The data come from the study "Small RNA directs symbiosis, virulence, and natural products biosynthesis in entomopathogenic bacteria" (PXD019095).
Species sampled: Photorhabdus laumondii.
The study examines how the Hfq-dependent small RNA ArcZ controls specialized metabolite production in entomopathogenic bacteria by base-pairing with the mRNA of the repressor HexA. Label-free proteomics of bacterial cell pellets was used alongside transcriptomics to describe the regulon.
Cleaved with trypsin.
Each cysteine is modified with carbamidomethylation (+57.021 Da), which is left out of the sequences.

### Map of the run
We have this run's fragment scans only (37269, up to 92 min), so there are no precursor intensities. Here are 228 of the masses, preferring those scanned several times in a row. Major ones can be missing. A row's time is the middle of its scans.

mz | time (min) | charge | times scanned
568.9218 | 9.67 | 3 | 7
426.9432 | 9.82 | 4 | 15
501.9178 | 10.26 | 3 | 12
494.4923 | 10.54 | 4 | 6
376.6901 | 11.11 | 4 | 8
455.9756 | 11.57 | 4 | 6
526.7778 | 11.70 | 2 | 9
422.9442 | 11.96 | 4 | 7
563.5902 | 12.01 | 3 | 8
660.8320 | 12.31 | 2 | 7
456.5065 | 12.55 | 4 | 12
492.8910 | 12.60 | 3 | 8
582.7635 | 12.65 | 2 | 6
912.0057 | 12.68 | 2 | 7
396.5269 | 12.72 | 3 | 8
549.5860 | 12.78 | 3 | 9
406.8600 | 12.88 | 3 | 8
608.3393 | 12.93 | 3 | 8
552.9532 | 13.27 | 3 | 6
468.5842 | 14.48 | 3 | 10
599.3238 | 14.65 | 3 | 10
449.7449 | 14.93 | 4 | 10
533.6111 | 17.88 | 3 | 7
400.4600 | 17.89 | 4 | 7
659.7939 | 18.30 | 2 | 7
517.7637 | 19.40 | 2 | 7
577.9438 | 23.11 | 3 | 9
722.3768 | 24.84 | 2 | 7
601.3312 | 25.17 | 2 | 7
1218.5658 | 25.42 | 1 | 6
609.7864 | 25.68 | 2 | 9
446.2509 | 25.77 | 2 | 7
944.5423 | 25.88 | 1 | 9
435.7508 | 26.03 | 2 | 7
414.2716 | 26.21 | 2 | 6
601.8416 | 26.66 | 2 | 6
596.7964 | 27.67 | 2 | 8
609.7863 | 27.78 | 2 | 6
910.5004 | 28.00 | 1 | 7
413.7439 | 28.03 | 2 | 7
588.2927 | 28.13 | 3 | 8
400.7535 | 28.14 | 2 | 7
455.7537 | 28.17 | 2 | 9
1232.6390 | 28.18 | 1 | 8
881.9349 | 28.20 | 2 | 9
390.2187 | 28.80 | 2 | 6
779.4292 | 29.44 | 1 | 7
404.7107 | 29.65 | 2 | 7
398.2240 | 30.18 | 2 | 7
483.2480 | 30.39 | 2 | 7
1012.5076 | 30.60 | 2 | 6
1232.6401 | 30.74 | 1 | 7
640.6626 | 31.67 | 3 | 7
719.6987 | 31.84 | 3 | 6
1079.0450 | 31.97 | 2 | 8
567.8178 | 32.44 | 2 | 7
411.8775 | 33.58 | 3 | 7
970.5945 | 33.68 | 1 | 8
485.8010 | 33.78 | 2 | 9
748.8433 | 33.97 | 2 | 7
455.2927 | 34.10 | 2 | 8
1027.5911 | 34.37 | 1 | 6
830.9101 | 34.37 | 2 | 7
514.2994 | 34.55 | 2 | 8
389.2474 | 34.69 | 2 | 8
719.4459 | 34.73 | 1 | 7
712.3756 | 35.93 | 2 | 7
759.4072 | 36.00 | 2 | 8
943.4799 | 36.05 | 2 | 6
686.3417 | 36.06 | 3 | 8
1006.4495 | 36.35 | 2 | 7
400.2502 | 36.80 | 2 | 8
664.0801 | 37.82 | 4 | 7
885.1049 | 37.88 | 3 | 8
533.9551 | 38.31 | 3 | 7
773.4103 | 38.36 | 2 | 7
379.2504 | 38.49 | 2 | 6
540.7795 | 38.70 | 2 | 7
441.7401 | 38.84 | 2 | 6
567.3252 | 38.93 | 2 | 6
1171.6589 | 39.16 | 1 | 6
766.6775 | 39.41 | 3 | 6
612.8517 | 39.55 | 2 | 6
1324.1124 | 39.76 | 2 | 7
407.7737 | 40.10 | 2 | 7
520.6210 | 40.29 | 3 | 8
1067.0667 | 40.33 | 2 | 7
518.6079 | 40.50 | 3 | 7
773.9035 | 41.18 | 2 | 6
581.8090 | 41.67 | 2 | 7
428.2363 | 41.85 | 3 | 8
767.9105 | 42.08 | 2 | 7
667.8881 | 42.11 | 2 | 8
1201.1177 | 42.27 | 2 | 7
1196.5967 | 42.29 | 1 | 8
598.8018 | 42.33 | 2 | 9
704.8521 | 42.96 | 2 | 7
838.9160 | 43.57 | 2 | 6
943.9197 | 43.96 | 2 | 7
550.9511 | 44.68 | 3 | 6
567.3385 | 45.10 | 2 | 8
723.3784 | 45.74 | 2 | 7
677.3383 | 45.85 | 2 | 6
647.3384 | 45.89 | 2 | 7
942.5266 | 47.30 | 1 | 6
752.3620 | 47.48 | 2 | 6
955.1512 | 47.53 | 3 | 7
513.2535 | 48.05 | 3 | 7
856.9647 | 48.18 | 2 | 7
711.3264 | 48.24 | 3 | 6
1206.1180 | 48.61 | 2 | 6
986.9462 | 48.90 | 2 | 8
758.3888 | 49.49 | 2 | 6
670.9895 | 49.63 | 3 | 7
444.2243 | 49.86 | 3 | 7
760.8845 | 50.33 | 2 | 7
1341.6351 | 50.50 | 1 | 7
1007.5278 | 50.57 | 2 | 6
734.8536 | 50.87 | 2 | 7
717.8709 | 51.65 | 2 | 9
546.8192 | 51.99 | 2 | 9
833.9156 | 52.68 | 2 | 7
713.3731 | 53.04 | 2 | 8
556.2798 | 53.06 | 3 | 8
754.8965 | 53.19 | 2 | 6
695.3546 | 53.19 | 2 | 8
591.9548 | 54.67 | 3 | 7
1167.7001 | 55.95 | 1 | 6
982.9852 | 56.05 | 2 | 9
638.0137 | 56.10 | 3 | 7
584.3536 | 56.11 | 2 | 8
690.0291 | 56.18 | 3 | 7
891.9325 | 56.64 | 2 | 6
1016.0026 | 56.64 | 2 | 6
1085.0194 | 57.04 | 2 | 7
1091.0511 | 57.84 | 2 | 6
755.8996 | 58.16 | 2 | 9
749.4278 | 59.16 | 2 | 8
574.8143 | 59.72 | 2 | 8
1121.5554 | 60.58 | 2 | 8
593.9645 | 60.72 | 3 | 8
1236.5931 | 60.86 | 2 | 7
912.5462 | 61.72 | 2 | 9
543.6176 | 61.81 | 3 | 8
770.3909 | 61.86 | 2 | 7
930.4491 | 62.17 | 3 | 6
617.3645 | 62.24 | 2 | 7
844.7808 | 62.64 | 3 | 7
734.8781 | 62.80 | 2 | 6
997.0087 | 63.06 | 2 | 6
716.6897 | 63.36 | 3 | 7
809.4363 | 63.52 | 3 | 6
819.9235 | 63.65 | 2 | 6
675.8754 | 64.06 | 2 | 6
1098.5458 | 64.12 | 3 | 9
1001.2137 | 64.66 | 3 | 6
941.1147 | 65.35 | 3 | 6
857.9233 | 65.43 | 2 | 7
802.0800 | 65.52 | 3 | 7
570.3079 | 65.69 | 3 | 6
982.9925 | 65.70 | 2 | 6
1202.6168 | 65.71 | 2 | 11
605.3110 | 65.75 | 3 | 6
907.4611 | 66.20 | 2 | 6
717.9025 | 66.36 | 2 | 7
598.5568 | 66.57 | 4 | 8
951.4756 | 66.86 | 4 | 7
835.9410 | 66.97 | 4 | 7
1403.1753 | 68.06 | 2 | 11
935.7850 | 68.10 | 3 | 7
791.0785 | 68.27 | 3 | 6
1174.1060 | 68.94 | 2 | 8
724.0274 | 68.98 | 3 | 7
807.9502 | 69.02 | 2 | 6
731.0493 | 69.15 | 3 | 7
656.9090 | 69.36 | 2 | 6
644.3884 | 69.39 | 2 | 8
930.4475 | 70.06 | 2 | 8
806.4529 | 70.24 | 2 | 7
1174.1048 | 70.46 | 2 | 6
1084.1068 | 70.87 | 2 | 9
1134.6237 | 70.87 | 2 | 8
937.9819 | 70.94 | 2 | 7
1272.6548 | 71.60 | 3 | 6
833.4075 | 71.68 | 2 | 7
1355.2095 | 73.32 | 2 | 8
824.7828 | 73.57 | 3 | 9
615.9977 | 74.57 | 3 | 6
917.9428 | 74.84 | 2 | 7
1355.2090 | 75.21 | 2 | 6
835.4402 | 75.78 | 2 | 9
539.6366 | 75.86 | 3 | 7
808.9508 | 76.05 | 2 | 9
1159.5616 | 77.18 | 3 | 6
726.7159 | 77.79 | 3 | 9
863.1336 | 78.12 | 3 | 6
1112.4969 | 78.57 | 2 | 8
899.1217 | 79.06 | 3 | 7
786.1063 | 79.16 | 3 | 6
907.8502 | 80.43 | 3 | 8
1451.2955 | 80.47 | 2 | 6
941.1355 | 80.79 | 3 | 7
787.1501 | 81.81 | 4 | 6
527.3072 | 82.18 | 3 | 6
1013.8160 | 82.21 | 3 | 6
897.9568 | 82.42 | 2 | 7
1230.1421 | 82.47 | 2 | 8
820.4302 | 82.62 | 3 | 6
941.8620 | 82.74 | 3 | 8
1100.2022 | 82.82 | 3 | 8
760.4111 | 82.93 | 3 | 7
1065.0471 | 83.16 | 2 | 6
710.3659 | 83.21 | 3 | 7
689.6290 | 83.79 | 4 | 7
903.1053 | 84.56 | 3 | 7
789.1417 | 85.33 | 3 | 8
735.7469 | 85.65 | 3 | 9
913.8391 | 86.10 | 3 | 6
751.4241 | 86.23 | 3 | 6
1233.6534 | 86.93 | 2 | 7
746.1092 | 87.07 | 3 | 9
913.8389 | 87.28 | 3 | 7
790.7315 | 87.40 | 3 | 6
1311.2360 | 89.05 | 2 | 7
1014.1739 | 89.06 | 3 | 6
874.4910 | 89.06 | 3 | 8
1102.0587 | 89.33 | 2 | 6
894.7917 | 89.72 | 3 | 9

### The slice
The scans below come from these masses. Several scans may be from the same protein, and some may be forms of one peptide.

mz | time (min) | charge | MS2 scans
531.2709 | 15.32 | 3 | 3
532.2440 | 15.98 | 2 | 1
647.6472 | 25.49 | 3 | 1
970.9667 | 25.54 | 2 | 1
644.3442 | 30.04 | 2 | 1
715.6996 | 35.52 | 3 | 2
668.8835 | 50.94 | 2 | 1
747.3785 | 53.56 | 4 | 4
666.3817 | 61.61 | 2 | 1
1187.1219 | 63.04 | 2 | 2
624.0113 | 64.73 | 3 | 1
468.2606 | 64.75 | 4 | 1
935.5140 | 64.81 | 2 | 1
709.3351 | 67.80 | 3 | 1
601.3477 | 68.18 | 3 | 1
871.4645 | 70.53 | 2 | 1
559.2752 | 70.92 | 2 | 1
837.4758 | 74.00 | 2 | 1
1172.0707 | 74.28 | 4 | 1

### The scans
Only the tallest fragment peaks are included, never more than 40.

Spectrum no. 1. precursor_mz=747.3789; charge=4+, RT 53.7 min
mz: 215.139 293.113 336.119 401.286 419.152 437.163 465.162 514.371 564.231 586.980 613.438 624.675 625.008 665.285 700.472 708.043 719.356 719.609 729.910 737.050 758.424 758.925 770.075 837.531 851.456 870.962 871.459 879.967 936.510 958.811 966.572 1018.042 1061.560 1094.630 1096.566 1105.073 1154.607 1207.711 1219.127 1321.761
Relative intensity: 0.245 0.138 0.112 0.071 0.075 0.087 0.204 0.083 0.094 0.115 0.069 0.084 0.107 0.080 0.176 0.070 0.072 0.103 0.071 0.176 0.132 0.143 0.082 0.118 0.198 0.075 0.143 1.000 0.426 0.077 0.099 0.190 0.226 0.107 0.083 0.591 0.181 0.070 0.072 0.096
Call: unknown

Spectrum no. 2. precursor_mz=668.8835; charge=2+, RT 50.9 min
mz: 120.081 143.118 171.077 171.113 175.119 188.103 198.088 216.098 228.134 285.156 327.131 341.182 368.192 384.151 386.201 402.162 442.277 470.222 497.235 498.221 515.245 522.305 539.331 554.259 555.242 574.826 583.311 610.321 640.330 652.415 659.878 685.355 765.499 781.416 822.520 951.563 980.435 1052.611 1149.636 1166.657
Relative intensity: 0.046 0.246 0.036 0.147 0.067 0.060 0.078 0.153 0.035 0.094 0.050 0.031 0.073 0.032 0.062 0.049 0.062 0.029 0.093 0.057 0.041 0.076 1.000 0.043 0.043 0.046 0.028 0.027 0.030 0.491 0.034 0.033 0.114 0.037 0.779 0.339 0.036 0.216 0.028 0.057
Call: GLNTEGILPGPLR
Estimated confidence: near certain, 99%
Could also be: n/a
Peak assignments:
143.12 a2
171.11 b2
175.12 y1
188.10 NT-CO internal
198.09 NT-H2O internal
216.10 NT internal
228.13 LN internal
285.16 b3
368.19 b4-H2O
386.20 b4
402.16 NTEG internal
442.28 y4
497.24 b5-H2O
498.22 b5-NH3
515.25 b5
522.31 y5-NH3
539.33 y5
554.26 b6-H2O
555.24 b6-NH3
574.83 y11-H2O++
652.42 y6
659.88 prec-H2O++
685.36 b7
765.50 y7
781.42 b8-NH3
822.52 y8
951.56 y9
1052.61 y10
1149.64 y11-NH3
1166.66 y11

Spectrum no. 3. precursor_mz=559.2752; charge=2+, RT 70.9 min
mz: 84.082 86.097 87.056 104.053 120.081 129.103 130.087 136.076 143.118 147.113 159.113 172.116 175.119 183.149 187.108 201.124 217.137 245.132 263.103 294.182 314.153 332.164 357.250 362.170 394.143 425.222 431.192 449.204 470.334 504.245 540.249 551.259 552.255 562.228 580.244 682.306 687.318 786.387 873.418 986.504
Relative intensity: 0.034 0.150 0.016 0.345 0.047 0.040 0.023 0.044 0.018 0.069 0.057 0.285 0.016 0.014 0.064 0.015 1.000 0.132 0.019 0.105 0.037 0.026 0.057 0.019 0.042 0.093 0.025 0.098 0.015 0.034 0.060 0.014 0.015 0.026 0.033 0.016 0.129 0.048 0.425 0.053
Call: MISVFDMFK
Estimated confidence: near certain, 99%
Could also be: n/a
Peak assignments:
84.08 immonium K-NH3
86.10 immonium L/I
104.05 immonium M
120.08 immonium F
129.10 y1-H2O
130.09 y1-NH3
147.11 y1
159.11 SV-CO internal
187.11 SV internal
201.12 IS internal
217.14 a2
245.13 b2
263.10 FD internal
294.18 y2
314.15 b3-H2O
332.16 b3
362.17 VFD internal
394.14 FDM internal
425.22 y3
449.20 SVFD internal
540.25 y4
687.32 y5
786.39 y6
873.42 y7
986.50 y8
Another precursor seems to contribute: KGMFSMMNYLLPLK, 3+, precursor 558.29. Ions: y3 357.25, y4 470.33, b5 551.26, b6 682.31

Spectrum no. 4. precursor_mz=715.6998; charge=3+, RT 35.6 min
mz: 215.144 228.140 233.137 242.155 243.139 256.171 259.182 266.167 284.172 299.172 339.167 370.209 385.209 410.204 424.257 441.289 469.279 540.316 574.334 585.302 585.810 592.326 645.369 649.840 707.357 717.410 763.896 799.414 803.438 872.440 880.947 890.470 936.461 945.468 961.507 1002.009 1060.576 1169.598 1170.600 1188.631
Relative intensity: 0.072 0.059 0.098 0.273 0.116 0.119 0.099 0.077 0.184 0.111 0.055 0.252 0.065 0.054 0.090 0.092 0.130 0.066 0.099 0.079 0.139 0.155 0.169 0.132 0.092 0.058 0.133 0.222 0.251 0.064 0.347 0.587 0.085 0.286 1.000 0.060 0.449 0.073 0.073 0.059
Call: no confident match
A peptide near this m/z would explain some peaks: AGLQVASSAAANLTR, 2+, precursor 715.39. Ions: b4 370.21, b5 469.28, b6 540.32, y5 574.33, y6 645.37, y8 803.44, y9 890.47, y10 961.51, y11 1060.58, y12 1188.63

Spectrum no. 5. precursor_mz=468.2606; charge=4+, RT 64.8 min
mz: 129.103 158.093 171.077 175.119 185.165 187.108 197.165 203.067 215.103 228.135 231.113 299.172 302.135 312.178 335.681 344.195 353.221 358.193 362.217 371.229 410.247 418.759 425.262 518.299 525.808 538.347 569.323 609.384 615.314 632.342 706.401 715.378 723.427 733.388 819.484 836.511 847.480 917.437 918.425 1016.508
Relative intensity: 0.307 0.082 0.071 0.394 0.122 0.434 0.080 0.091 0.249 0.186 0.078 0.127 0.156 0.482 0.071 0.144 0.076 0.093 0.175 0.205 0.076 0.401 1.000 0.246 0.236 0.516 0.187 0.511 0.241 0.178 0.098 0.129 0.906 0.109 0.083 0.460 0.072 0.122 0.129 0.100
Call: KIEFNTSDVLNALLHR
Estimated confidence: near certain, 99%
Could also be: n/a
Peak assignments:
158.09 y1-NH3
175.12 y1
187.11 DV-CO internal
203.07 SD internal
215.10 DV internal
228.14 LN internal
299.17 LNA internal
302.14 SDV internal
312.18 y2
353.22 b3-H2O
358.19 b6-H2O++
362.22 y6++
371.23 b3
410.25 y7-NH3++
418.76 y7++
425.26 y3
518.30 b4
525.81 y9++
538.35 y4
569.32 y10++
609.38 y5
615.31 b5-NH3
632.34 b5
706.40 y6-NH3
715.38 b6-H2O
723.43 y6
733.39 b6
819.48 y7-NH3
836.51 y7
917.44 b8-H2O
918.43 b8-NH3
1016.51 b9-H2O

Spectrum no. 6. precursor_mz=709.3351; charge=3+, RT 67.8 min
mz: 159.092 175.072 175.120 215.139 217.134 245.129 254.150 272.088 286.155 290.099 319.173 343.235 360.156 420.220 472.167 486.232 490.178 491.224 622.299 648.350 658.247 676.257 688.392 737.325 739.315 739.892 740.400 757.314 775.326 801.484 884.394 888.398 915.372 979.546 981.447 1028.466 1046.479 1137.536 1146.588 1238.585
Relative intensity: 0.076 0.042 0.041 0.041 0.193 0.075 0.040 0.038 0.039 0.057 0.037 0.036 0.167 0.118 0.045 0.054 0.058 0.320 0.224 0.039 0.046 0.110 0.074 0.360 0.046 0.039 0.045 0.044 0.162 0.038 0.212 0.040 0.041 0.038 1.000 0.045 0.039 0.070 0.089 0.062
Call: unassigned

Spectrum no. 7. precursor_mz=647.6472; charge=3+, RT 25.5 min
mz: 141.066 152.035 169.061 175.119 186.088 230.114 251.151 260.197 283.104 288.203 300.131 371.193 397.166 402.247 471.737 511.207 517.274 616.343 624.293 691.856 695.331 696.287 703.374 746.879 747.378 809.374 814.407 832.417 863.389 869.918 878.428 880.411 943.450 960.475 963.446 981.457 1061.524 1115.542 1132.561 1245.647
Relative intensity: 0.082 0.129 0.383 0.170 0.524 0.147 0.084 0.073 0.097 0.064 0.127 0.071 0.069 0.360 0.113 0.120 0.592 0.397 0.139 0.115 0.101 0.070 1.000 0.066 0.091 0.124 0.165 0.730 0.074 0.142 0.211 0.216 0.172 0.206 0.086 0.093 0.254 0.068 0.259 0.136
Call: GQNMQHLATQESVDNLR
Estimated confidence: near certain, 99%
Could also be: n/a
Peak assignments:
169.06 b2-NH3
175.12 y1
186.09 b2
230.11 TQ internal
251.15 HL internal
283.10 b3-NH3
288.20 y2
300.13 b3
397.17 MQH internal
402.25 y3
471.74 y8-H2O++
511.21 NMQH internal
517.27 y4
616.34 y5
691.86 y12++
696.29 b6
703.37 y6
746.88 y13-H2O++
747.38 y13-NH3++
809.37 b7
814.41 y7-H2O
832.42 y7
863.39 b8-NH3
869.92 y15-NH3++
878.43 y15++
880.41 b8
943.45 y8-NH3
960.48 y8
963.45 b9-H2O
981.46 b9
1061.52 y9
1115.54 y10-NH3
1132.56 y10
1245.65 y11

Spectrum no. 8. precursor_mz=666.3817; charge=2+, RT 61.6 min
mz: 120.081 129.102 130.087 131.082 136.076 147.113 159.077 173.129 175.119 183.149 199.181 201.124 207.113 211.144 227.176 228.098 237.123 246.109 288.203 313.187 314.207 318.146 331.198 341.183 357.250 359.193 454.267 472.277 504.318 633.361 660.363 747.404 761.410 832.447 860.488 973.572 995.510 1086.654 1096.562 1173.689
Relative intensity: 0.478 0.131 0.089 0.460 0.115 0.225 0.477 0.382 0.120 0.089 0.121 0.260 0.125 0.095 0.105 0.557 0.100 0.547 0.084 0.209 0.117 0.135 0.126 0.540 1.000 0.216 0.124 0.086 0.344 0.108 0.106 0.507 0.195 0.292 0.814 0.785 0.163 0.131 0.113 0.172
Call: SASILLNEFPLK
Estimated confidence: near certain, 99%
Could also be: n/a
Peak assignments:
120.08 immonium F
129.10 y1-H2O
130.09 y1-NH3
131.08 a2
147.11 y1
159.08 b2
173.13 SI-CO internal
183.15 PL-CO internal
199.18 IL-CO internal
201.12 SI internal
211.14 PL internal
227.18 IL internal
228.10 b3-H2O
246.11 b3
314.21 SIL internal
331.20 a4
341.18 b4-H2O
357.25 y3
359.19 b4
454.27 b5-H2O
472.28 b5
504.32 y4
633.36 y5
747.40 y6
860.49 y7
973.57 y8
1086.65 y9
1173.69 y10
Another precursor seems to contribute: FSTYATWWIR, 2+, precursor 665.83. Ions: y1 175.12, y2 288.20, y4 660.36, y5 761.41, y6 832.45, y7 995.51, y8 1096.56

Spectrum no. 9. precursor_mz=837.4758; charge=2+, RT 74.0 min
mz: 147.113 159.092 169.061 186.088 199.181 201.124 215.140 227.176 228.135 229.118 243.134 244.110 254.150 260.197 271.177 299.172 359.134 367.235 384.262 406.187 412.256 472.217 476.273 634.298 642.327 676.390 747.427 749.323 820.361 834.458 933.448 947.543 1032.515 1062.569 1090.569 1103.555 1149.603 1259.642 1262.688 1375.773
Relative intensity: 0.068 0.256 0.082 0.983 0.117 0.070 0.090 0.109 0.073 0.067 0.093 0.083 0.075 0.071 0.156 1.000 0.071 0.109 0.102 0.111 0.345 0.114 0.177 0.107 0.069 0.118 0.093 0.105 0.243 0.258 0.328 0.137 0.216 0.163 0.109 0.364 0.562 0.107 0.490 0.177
Call: ANIILSDISASISELK
Estimated confidence: very likely, 90%
Could also be: n/a
Peak assignments:
147.11 y1
169.06 b2-NH3
186.09 b2
199.18 II-CO internal
201.12 LS internal
215.14 EL-CO internal
227.18 II internal
228.14 NI internal
243.13 EL internal
260.20 y2
271.18 a3
299.17 b3
384.26 a4
412.26 b4
476.27 y4
676.39 y6
747.43 y7
834.46 y8
947.54 y9
1062.57 y10
1149.60 y11
1262.69 y12
1375.77 y13
Another precursor seems to contribute: LDWGVAVLADLDACR, 2+, precursor 837.42. Ions: b2 229.12, y3 406.19, b4 472.22, y5 634.30, b6 642.33, y6 749.32, y7 820.36, y8 933.45, y9 1032.52, y10 1103.56, y12 1259.64

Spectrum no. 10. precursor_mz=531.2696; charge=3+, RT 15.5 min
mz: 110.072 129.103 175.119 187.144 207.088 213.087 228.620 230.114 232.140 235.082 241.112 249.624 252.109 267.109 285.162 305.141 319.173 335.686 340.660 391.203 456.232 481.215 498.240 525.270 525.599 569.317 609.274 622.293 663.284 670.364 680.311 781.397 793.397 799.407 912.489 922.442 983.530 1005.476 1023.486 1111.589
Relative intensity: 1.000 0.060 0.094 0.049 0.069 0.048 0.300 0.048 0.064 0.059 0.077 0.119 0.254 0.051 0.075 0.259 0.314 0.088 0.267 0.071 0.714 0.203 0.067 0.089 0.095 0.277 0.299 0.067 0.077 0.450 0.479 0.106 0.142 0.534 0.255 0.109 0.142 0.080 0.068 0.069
Call: HNTQQALETIHSGR
Estimated confidence: near certain, 99%
Could also be: n/a
Peak assignments:
110.07 immonium H
175.12 y1
228.62 y4++
230.11 TQ internal
232.14 y2
235.08 b2-NH3
241.11 b4++
252.11 b2
285.16 y5++
305.14 b5++
319.17 y3
335.69 y6++
340.66 b6++
391.20 y7-H2O++
456.23 y4
481.22 b4
525.27 prec-H2O+++
525.60 prec-NH3+++
569.32 y5
609.27 b5
663.28 b6-NH3
670.36 y6
680.31 b6
781.40 y7-H2O
793.40 b7
799.41 y7
912.49 y8
922.44 b8
983.53 y9
1005.48 b9-H2O
1023.49 b9
1111.59 y10

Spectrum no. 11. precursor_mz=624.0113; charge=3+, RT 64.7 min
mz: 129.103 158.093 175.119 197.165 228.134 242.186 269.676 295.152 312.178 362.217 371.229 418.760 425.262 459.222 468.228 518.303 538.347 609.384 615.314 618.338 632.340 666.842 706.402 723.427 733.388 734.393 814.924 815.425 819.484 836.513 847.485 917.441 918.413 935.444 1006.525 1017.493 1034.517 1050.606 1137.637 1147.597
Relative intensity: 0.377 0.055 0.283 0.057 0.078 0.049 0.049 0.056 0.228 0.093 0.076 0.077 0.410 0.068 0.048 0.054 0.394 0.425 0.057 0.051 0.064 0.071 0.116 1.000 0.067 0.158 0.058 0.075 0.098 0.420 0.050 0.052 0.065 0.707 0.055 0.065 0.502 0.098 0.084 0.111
Same neutral mass as scan 5, in a different charge state and at about the same time. The peaks in common include that scan's y2, y3, y4, y5, y6, y6++, y7 and y7++.
Call: KIEFNTSDVLNALLHR
Estimated confidence: near certain, 99%
Could also be: n/a
Peak assignments:
158.09 y1-NH3
175.12 y1
228.13 LN internal
242.19 b2
269.68 y4++
295.15 y2-NH3
312.18 y2
362.22 y6++
371.23 b3
418.76 y7++
425.26 y3
459.22 b8-H2O++
468.23 b8++
518.30 b4
538.35 y4
609.38 y5
615.31 b5-NH3
618.34 prec-NH3+++
632.34 b5
666.84 b12++
706.40 y6-NH3
723.43 y6
733.39 b6
814.92 y14++
815.43 y14++ 13C
819.48 y7-NH3
836.51 y7
917.44 b8-H2O
918.41 b8-NH3
935.44 b8
1006.53 a9
1017.49 b9-NH3
1034.52 b9
1050.61 y9
1137.64 y10
1147.60 b10

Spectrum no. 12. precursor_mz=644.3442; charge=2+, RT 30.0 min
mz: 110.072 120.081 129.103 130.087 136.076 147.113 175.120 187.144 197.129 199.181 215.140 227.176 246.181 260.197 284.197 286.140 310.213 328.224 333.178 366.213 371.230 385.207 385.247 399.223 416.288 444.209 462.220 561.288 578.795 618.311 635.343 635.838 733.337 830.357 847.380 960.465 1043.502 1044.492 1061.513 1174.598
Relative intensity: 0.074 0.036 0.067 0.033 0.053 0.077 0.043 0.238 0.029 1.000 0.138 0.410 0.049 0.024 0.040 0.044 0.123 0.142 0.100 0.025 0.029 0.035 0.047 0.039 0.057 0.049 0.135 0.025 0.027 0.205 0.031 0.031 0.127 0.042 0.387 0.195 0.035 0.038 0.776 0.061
Call: IITLNDGVEGEK
Estimated confidence: near certain, 99%
Could also be: n/a
Peak assignments:
129.10 y1-H2O
130.09 y1-NH3
147.11 y1
187.14 IT-CO internal
197.13 IT-H2O internal
199.18 a2
215.14 IT internal
227.18 b2
286.14 GVE internal
310.21 b3-H2O
328.22 b3
333.18 y3
444.21 y4-H2O
462.22 y4
561.29 y5
578.80 y11-H2O++
618.31 y6
635.34 prec-H2O++
635.84 prec-H2O++ 13C
733.34 y7
830.36 y8-NH3
847.38 y8
960.47 y9
1043.50 y10-H2O
1044.49 y10-NH3
1061.51 y10
1174.60 y11

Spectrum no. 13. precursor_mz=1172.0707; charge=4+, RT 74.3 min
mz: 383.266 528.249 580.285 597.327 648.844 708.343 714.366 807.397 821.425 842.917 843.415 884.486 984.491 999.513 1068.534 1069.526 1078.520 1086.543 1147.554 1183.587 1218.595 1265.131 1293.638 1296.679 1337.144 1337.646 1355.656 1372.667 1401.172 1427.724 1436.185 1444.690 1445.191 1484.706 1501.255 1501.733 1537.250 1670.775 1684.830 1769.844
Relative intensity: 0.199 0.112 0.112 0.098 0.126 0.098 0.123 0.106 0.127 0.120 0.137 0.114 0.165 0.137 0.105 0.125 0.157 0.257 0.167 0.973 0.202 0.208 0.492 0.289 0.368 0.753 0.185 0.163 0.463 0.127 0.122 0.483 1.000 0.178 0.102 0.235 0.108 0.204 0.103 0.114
Call: unknown

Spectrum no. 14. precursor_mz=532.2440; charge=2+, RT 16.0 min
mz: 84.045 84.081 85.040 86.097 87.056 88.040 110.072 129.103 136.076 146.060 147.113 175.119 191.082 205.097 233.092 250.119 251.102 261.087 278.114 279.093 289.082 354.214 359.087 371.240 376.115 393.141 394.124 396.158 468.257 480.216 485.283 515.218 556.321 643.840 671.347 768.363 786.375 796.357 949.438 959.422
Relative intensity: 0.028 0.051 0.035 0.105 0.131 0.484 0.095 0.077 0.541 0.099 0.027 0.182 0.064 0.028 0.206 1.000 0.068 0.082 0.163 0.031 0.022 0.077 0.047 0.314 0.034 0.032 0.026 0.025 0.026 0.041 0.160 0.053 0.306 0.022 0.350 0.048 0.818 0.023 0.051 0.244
Call: no peptide assigned

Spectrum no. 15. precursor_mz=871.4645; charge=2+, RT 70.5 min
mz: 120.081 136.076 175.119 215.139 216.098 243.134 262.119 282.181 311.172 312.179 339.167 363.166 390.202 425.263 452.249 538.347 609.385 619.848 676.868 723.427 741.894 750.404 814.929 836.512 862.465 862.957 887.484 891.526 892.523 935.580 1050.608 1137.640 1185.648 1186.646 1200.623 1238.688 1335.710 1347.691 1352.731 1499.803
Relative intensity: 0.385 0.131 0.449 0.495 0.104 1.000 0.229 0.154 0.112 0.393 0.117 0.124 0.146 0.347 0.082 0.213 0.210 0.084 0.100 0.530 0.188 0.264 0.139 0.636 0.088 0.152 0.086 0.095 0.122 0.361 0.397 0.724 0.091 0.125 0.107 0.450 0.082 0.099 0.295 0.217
Against scan 11, this peptide measures about 128.10 Da lighter. Recurring here: scan 11's y3, y4, y5, y6, y7, y9, y10 and y14++. Moved by the same mass: scan 11's b3 to 243.13 (b2 here), b4 to 390.20 (b3 here).
Call: IEFNTSDVLNALLHR
Estimated confidence: near certain, 99%
Could also be: n/a
Peak assignments:
120.08 immonium F
175.12 y1
215.14 a2
216.10 NT internal
243.13 b2
262.12 FN internal
312.18 y2
363.17 FNT internal
390.20 b3
425.26 y3
538.35 y4
609.39 y5
619.85 y11++
676.87 y12++
723.43 y6
741.89 y13-NH3++
750.40 y13++
814.93 y14++
836.51 y7
862.47 prec-H2O++
862.96 prec-NH3++
935.58 y8
1050.61 y9
1137.64 y10
1238.69 y11
1335.71 y12-NH3
1352.73 y12
1499.80 y13

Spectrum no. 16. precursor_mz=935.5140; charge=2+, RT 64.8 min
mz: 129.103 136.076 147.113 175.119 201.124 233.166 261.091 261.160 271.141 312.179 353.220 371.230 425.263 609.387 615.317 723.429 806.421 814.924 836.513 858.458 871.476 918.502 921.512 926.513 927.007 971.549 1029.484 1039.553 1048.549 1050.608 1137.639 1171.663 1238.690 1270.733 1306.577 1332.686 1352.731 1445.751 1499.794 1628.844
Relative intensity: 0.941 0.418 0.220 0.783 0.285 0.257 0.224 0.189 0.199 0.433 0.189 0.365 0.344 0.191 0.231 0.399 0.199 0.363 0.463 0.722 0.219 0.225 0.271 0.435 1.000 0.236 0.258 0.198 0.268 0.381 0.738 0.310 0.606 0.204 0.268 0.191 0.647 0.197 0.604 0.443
The same neutral mass as scan 5, in a different charge state and at about the same time. The peaks in common include that scan's b3, y1, y2, y3, y5, y6 and y7.
Call: KIEFNTSDVLNALLHR
Estimated confidence: near certain, 99%
Could also be: n/a
Peak assignments:
175.12 y1
312.18 y2
353.22 b3-H2O
371.23 b3
425.26 y3
609.39 y5
615.32 b5-NH3
723.43 y6
814.92 y14++
836.51 y7
871.48 y15++
926.51 prec-H2O++
927.01 prec-NH3++
1050.61 y9
1137.64 y10
1238.69 y11
1332.69 b12
1352.73 y12
1499.79 y13
1628.84 y14

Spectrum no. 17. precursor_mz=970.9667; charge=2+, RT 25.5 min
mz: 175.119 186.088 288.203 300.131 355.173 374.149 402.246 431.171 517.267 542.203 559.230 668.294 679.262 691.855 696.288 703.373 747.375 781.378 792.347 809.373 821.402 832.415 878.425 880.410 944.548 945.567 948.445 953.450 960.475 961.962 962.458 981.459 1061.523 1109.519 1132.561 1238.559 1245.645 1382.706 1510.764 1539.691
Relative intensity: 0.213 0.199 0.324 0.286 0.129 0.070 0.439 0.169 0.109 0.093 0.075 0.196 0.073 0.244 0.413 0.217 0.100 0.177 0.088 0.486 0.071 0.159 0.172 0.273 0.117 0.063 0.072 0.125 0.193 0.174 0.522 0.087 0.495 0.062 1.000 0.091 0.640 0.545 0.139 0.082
Same neutral mass as scan 7, in a different charge state and at about the same time. Shared peaks include scan 7's y6, y7, y8, y9, y10, y11, y12++ and y15++.
Call: GQNMQHLATQESVDNLR
Estimated confidence: near certain, 99%
Could also be: n/a
Peak assignments:
175.12 y1
186.09 b2
288.20 y2
300.13 b3
374.15 QNM internal
402.25 y3
431.17 b4
542.20 b5-NH3
559.23 b5
668.29 a6
679.26 b6-NH3
691.86 y12++
696.29 b6
703.37 y6
747.38 y13-NH3++
781.38 a7
792.35 b7-NH3
809.37 b7
821.40 y14++
832.42 y7
878.43 y15++
880.41 b8
953.45 a9
960.48 y8
961.96 prec-H2O++
962.46 prec-NH3++
981.46 b9
1061.52 y9
1109.52 b10
1132.56 y10
1238.56 b11
1245.65 y11
1382.71 y12
1510.76 y13
1539.69 b14

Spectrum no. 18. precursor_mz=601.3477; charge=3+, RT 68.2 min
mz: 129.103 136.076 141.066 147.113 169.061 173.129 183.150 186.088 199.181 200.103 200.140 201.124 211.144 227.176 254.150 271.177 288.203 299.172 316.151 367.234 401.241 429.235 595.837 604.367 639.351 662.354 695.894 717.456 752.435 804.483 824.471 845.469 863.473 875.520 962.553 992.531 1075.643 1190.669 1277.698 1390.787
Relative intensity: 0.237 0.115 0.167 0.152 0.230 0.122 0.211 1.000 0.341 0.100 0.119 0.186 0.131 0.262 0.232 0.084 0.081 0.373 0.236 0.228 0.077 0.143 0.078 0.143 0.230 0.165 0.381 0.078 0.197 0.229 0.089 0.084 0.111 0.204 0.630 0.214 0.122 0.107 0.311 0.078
Relative to scan 9, this peptide measures about 128.08 Da heavier. The peaks in common include scan 9's b2, b3 and y1. Moved by the same mass: scan 9's y4 to 604.37 (y5 here), y6 to 804.48 (y7 here), y7 to 875.52 (y8 here), y8 to 962.55 (y9 here), y9 to 1075.64 (y10 here).
Call: ANIILSDISASISELKK
Estimated confidence: near certain, 99%
Could also be: n/a
Peak assignments:
129.10 y1-H2O
147.11 y1
169.06 b2-NH3
173.13 LS-CO internal
186.09 b2
199.18 II-CO internal
201.12 LS internal
227.18 II internal
271.18 a3
299.17 b3
316.15 LSD internal
429.24 ILSD internal
595.84 y11++
604.37 y5
639.35 y12++
695.89 y13++
717.46 y6
752.44 y14++
804.48 y7
875.52 y8
962.55 y9
1075.64 y10
1190.67 y11
1277.70 y12
1390.79 y13

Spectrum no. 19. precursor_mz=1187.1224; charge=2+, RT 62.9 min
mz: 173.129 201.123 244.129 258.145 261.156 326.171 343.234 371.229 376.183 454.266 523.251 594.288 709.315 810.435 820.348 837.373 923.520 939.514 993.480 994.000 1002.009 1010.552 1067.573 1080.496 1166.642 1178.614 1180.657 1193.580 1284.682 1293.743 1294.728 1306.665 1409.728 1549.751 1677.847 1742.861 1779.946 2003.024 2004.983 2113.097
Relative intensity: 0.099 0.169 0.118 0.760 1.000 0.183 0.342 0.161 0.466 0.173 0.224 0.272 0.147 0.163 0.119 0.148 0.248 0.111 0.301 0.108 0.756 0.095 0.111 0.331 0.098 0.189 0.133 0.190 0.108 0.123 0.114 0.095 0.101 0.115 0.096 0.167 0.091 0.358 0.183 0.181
Call: not identified

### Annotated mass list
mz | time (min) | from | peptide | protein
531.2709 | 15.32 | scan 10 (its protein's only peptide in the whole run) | HNTQQALETIHSGR | trpD (rests on one peptide)
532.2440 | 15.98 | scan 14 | not assigned | -
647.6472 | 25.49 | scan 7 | GQNMQHLATQESVDNLR | t-SNARE coiled-coil homology domain-containing protein (A0A6L9JLG6)
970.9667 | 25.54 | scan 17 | GQNMQHLATQESVDNLR | t-SNARE coiled-coil homology domain-containing protein (A0A6L9JLG6)
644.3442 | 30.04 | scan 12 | IITLNDGVEGEK | Uncharacterized protein (A0A6L9JFJ9)
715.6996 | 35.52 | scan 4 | not assigned | -
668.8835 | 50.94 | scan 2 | GLNTEGILPGPLR | L-serine dehydratase (A0A6L9JSJ4)
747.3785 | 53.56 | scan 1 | not assigned | -
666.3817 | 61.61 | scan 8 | SASILLNEFPLK | Uncharacterized protein (A0A6L9JFJ9)
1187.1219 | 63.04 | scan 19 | not assigned | -
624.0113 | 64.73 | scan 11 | KIEFNTSDVLNALLHR | t-SNARE coiled-coil homology domain-containing protein (A0A6L9JLG6)
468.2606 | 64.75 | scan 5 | KIEFNTSDVLNALLHR | t-SNARE coiled-coil homology domain-containing protein (A0A6L9JLG6)
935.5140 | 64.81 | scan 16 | KIEFNTSDVLNALLHR | t-SNARE coiled-coil homology domain-containing protein (A0A6L9JLG6)
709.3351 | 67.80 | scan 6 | not assigned | -
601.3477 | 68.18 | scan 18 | ANIILSDISASISELKK | Antitoxin (A0A6L9JQJ5)
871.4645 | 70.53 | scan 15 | IEFNTSDVLNALLHR | t-SNARE coiled-coil homology domain-containing protein (A0A6L9JLG6)
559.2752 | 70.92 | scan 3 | MISVFDMFK | L-serine dehydratase (A0A6L9JSJ4)
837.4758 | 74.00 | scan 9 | ANIILSDISASISELK | Antitoxin (A0A6L9JQJ5)
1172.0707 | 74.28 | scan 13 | not assigned | -

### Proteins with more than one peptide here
- Scans 2 and 3: 2 peptides of L-serine dehydratase (GPY51_20475, A0A6L9JSJ4). These scans cover residues 1-9 and 223-235 of its 454 residues.
- Scans 5, 7, 11, 15, 16 and 17: 3 peptides of t-SNARE coiled-coil homology domain-containing protein (GPY51_01375, A0A6L9JLG6). These scans cover residues 8-40 of its 131 residues.
- Scans 8 and 12: 2 peptides of Uncharacterized protein (GPY51_02560, A0A6L9JFJ9). These scans cover residues 57-68 and 73-84 of its 127 residues.
- Scans 9 and 18: 2 peptides of Antitoxin (GPY51_20250, A0A6L9JQJ5). These scans cover residues 2-18 of its 83 residues.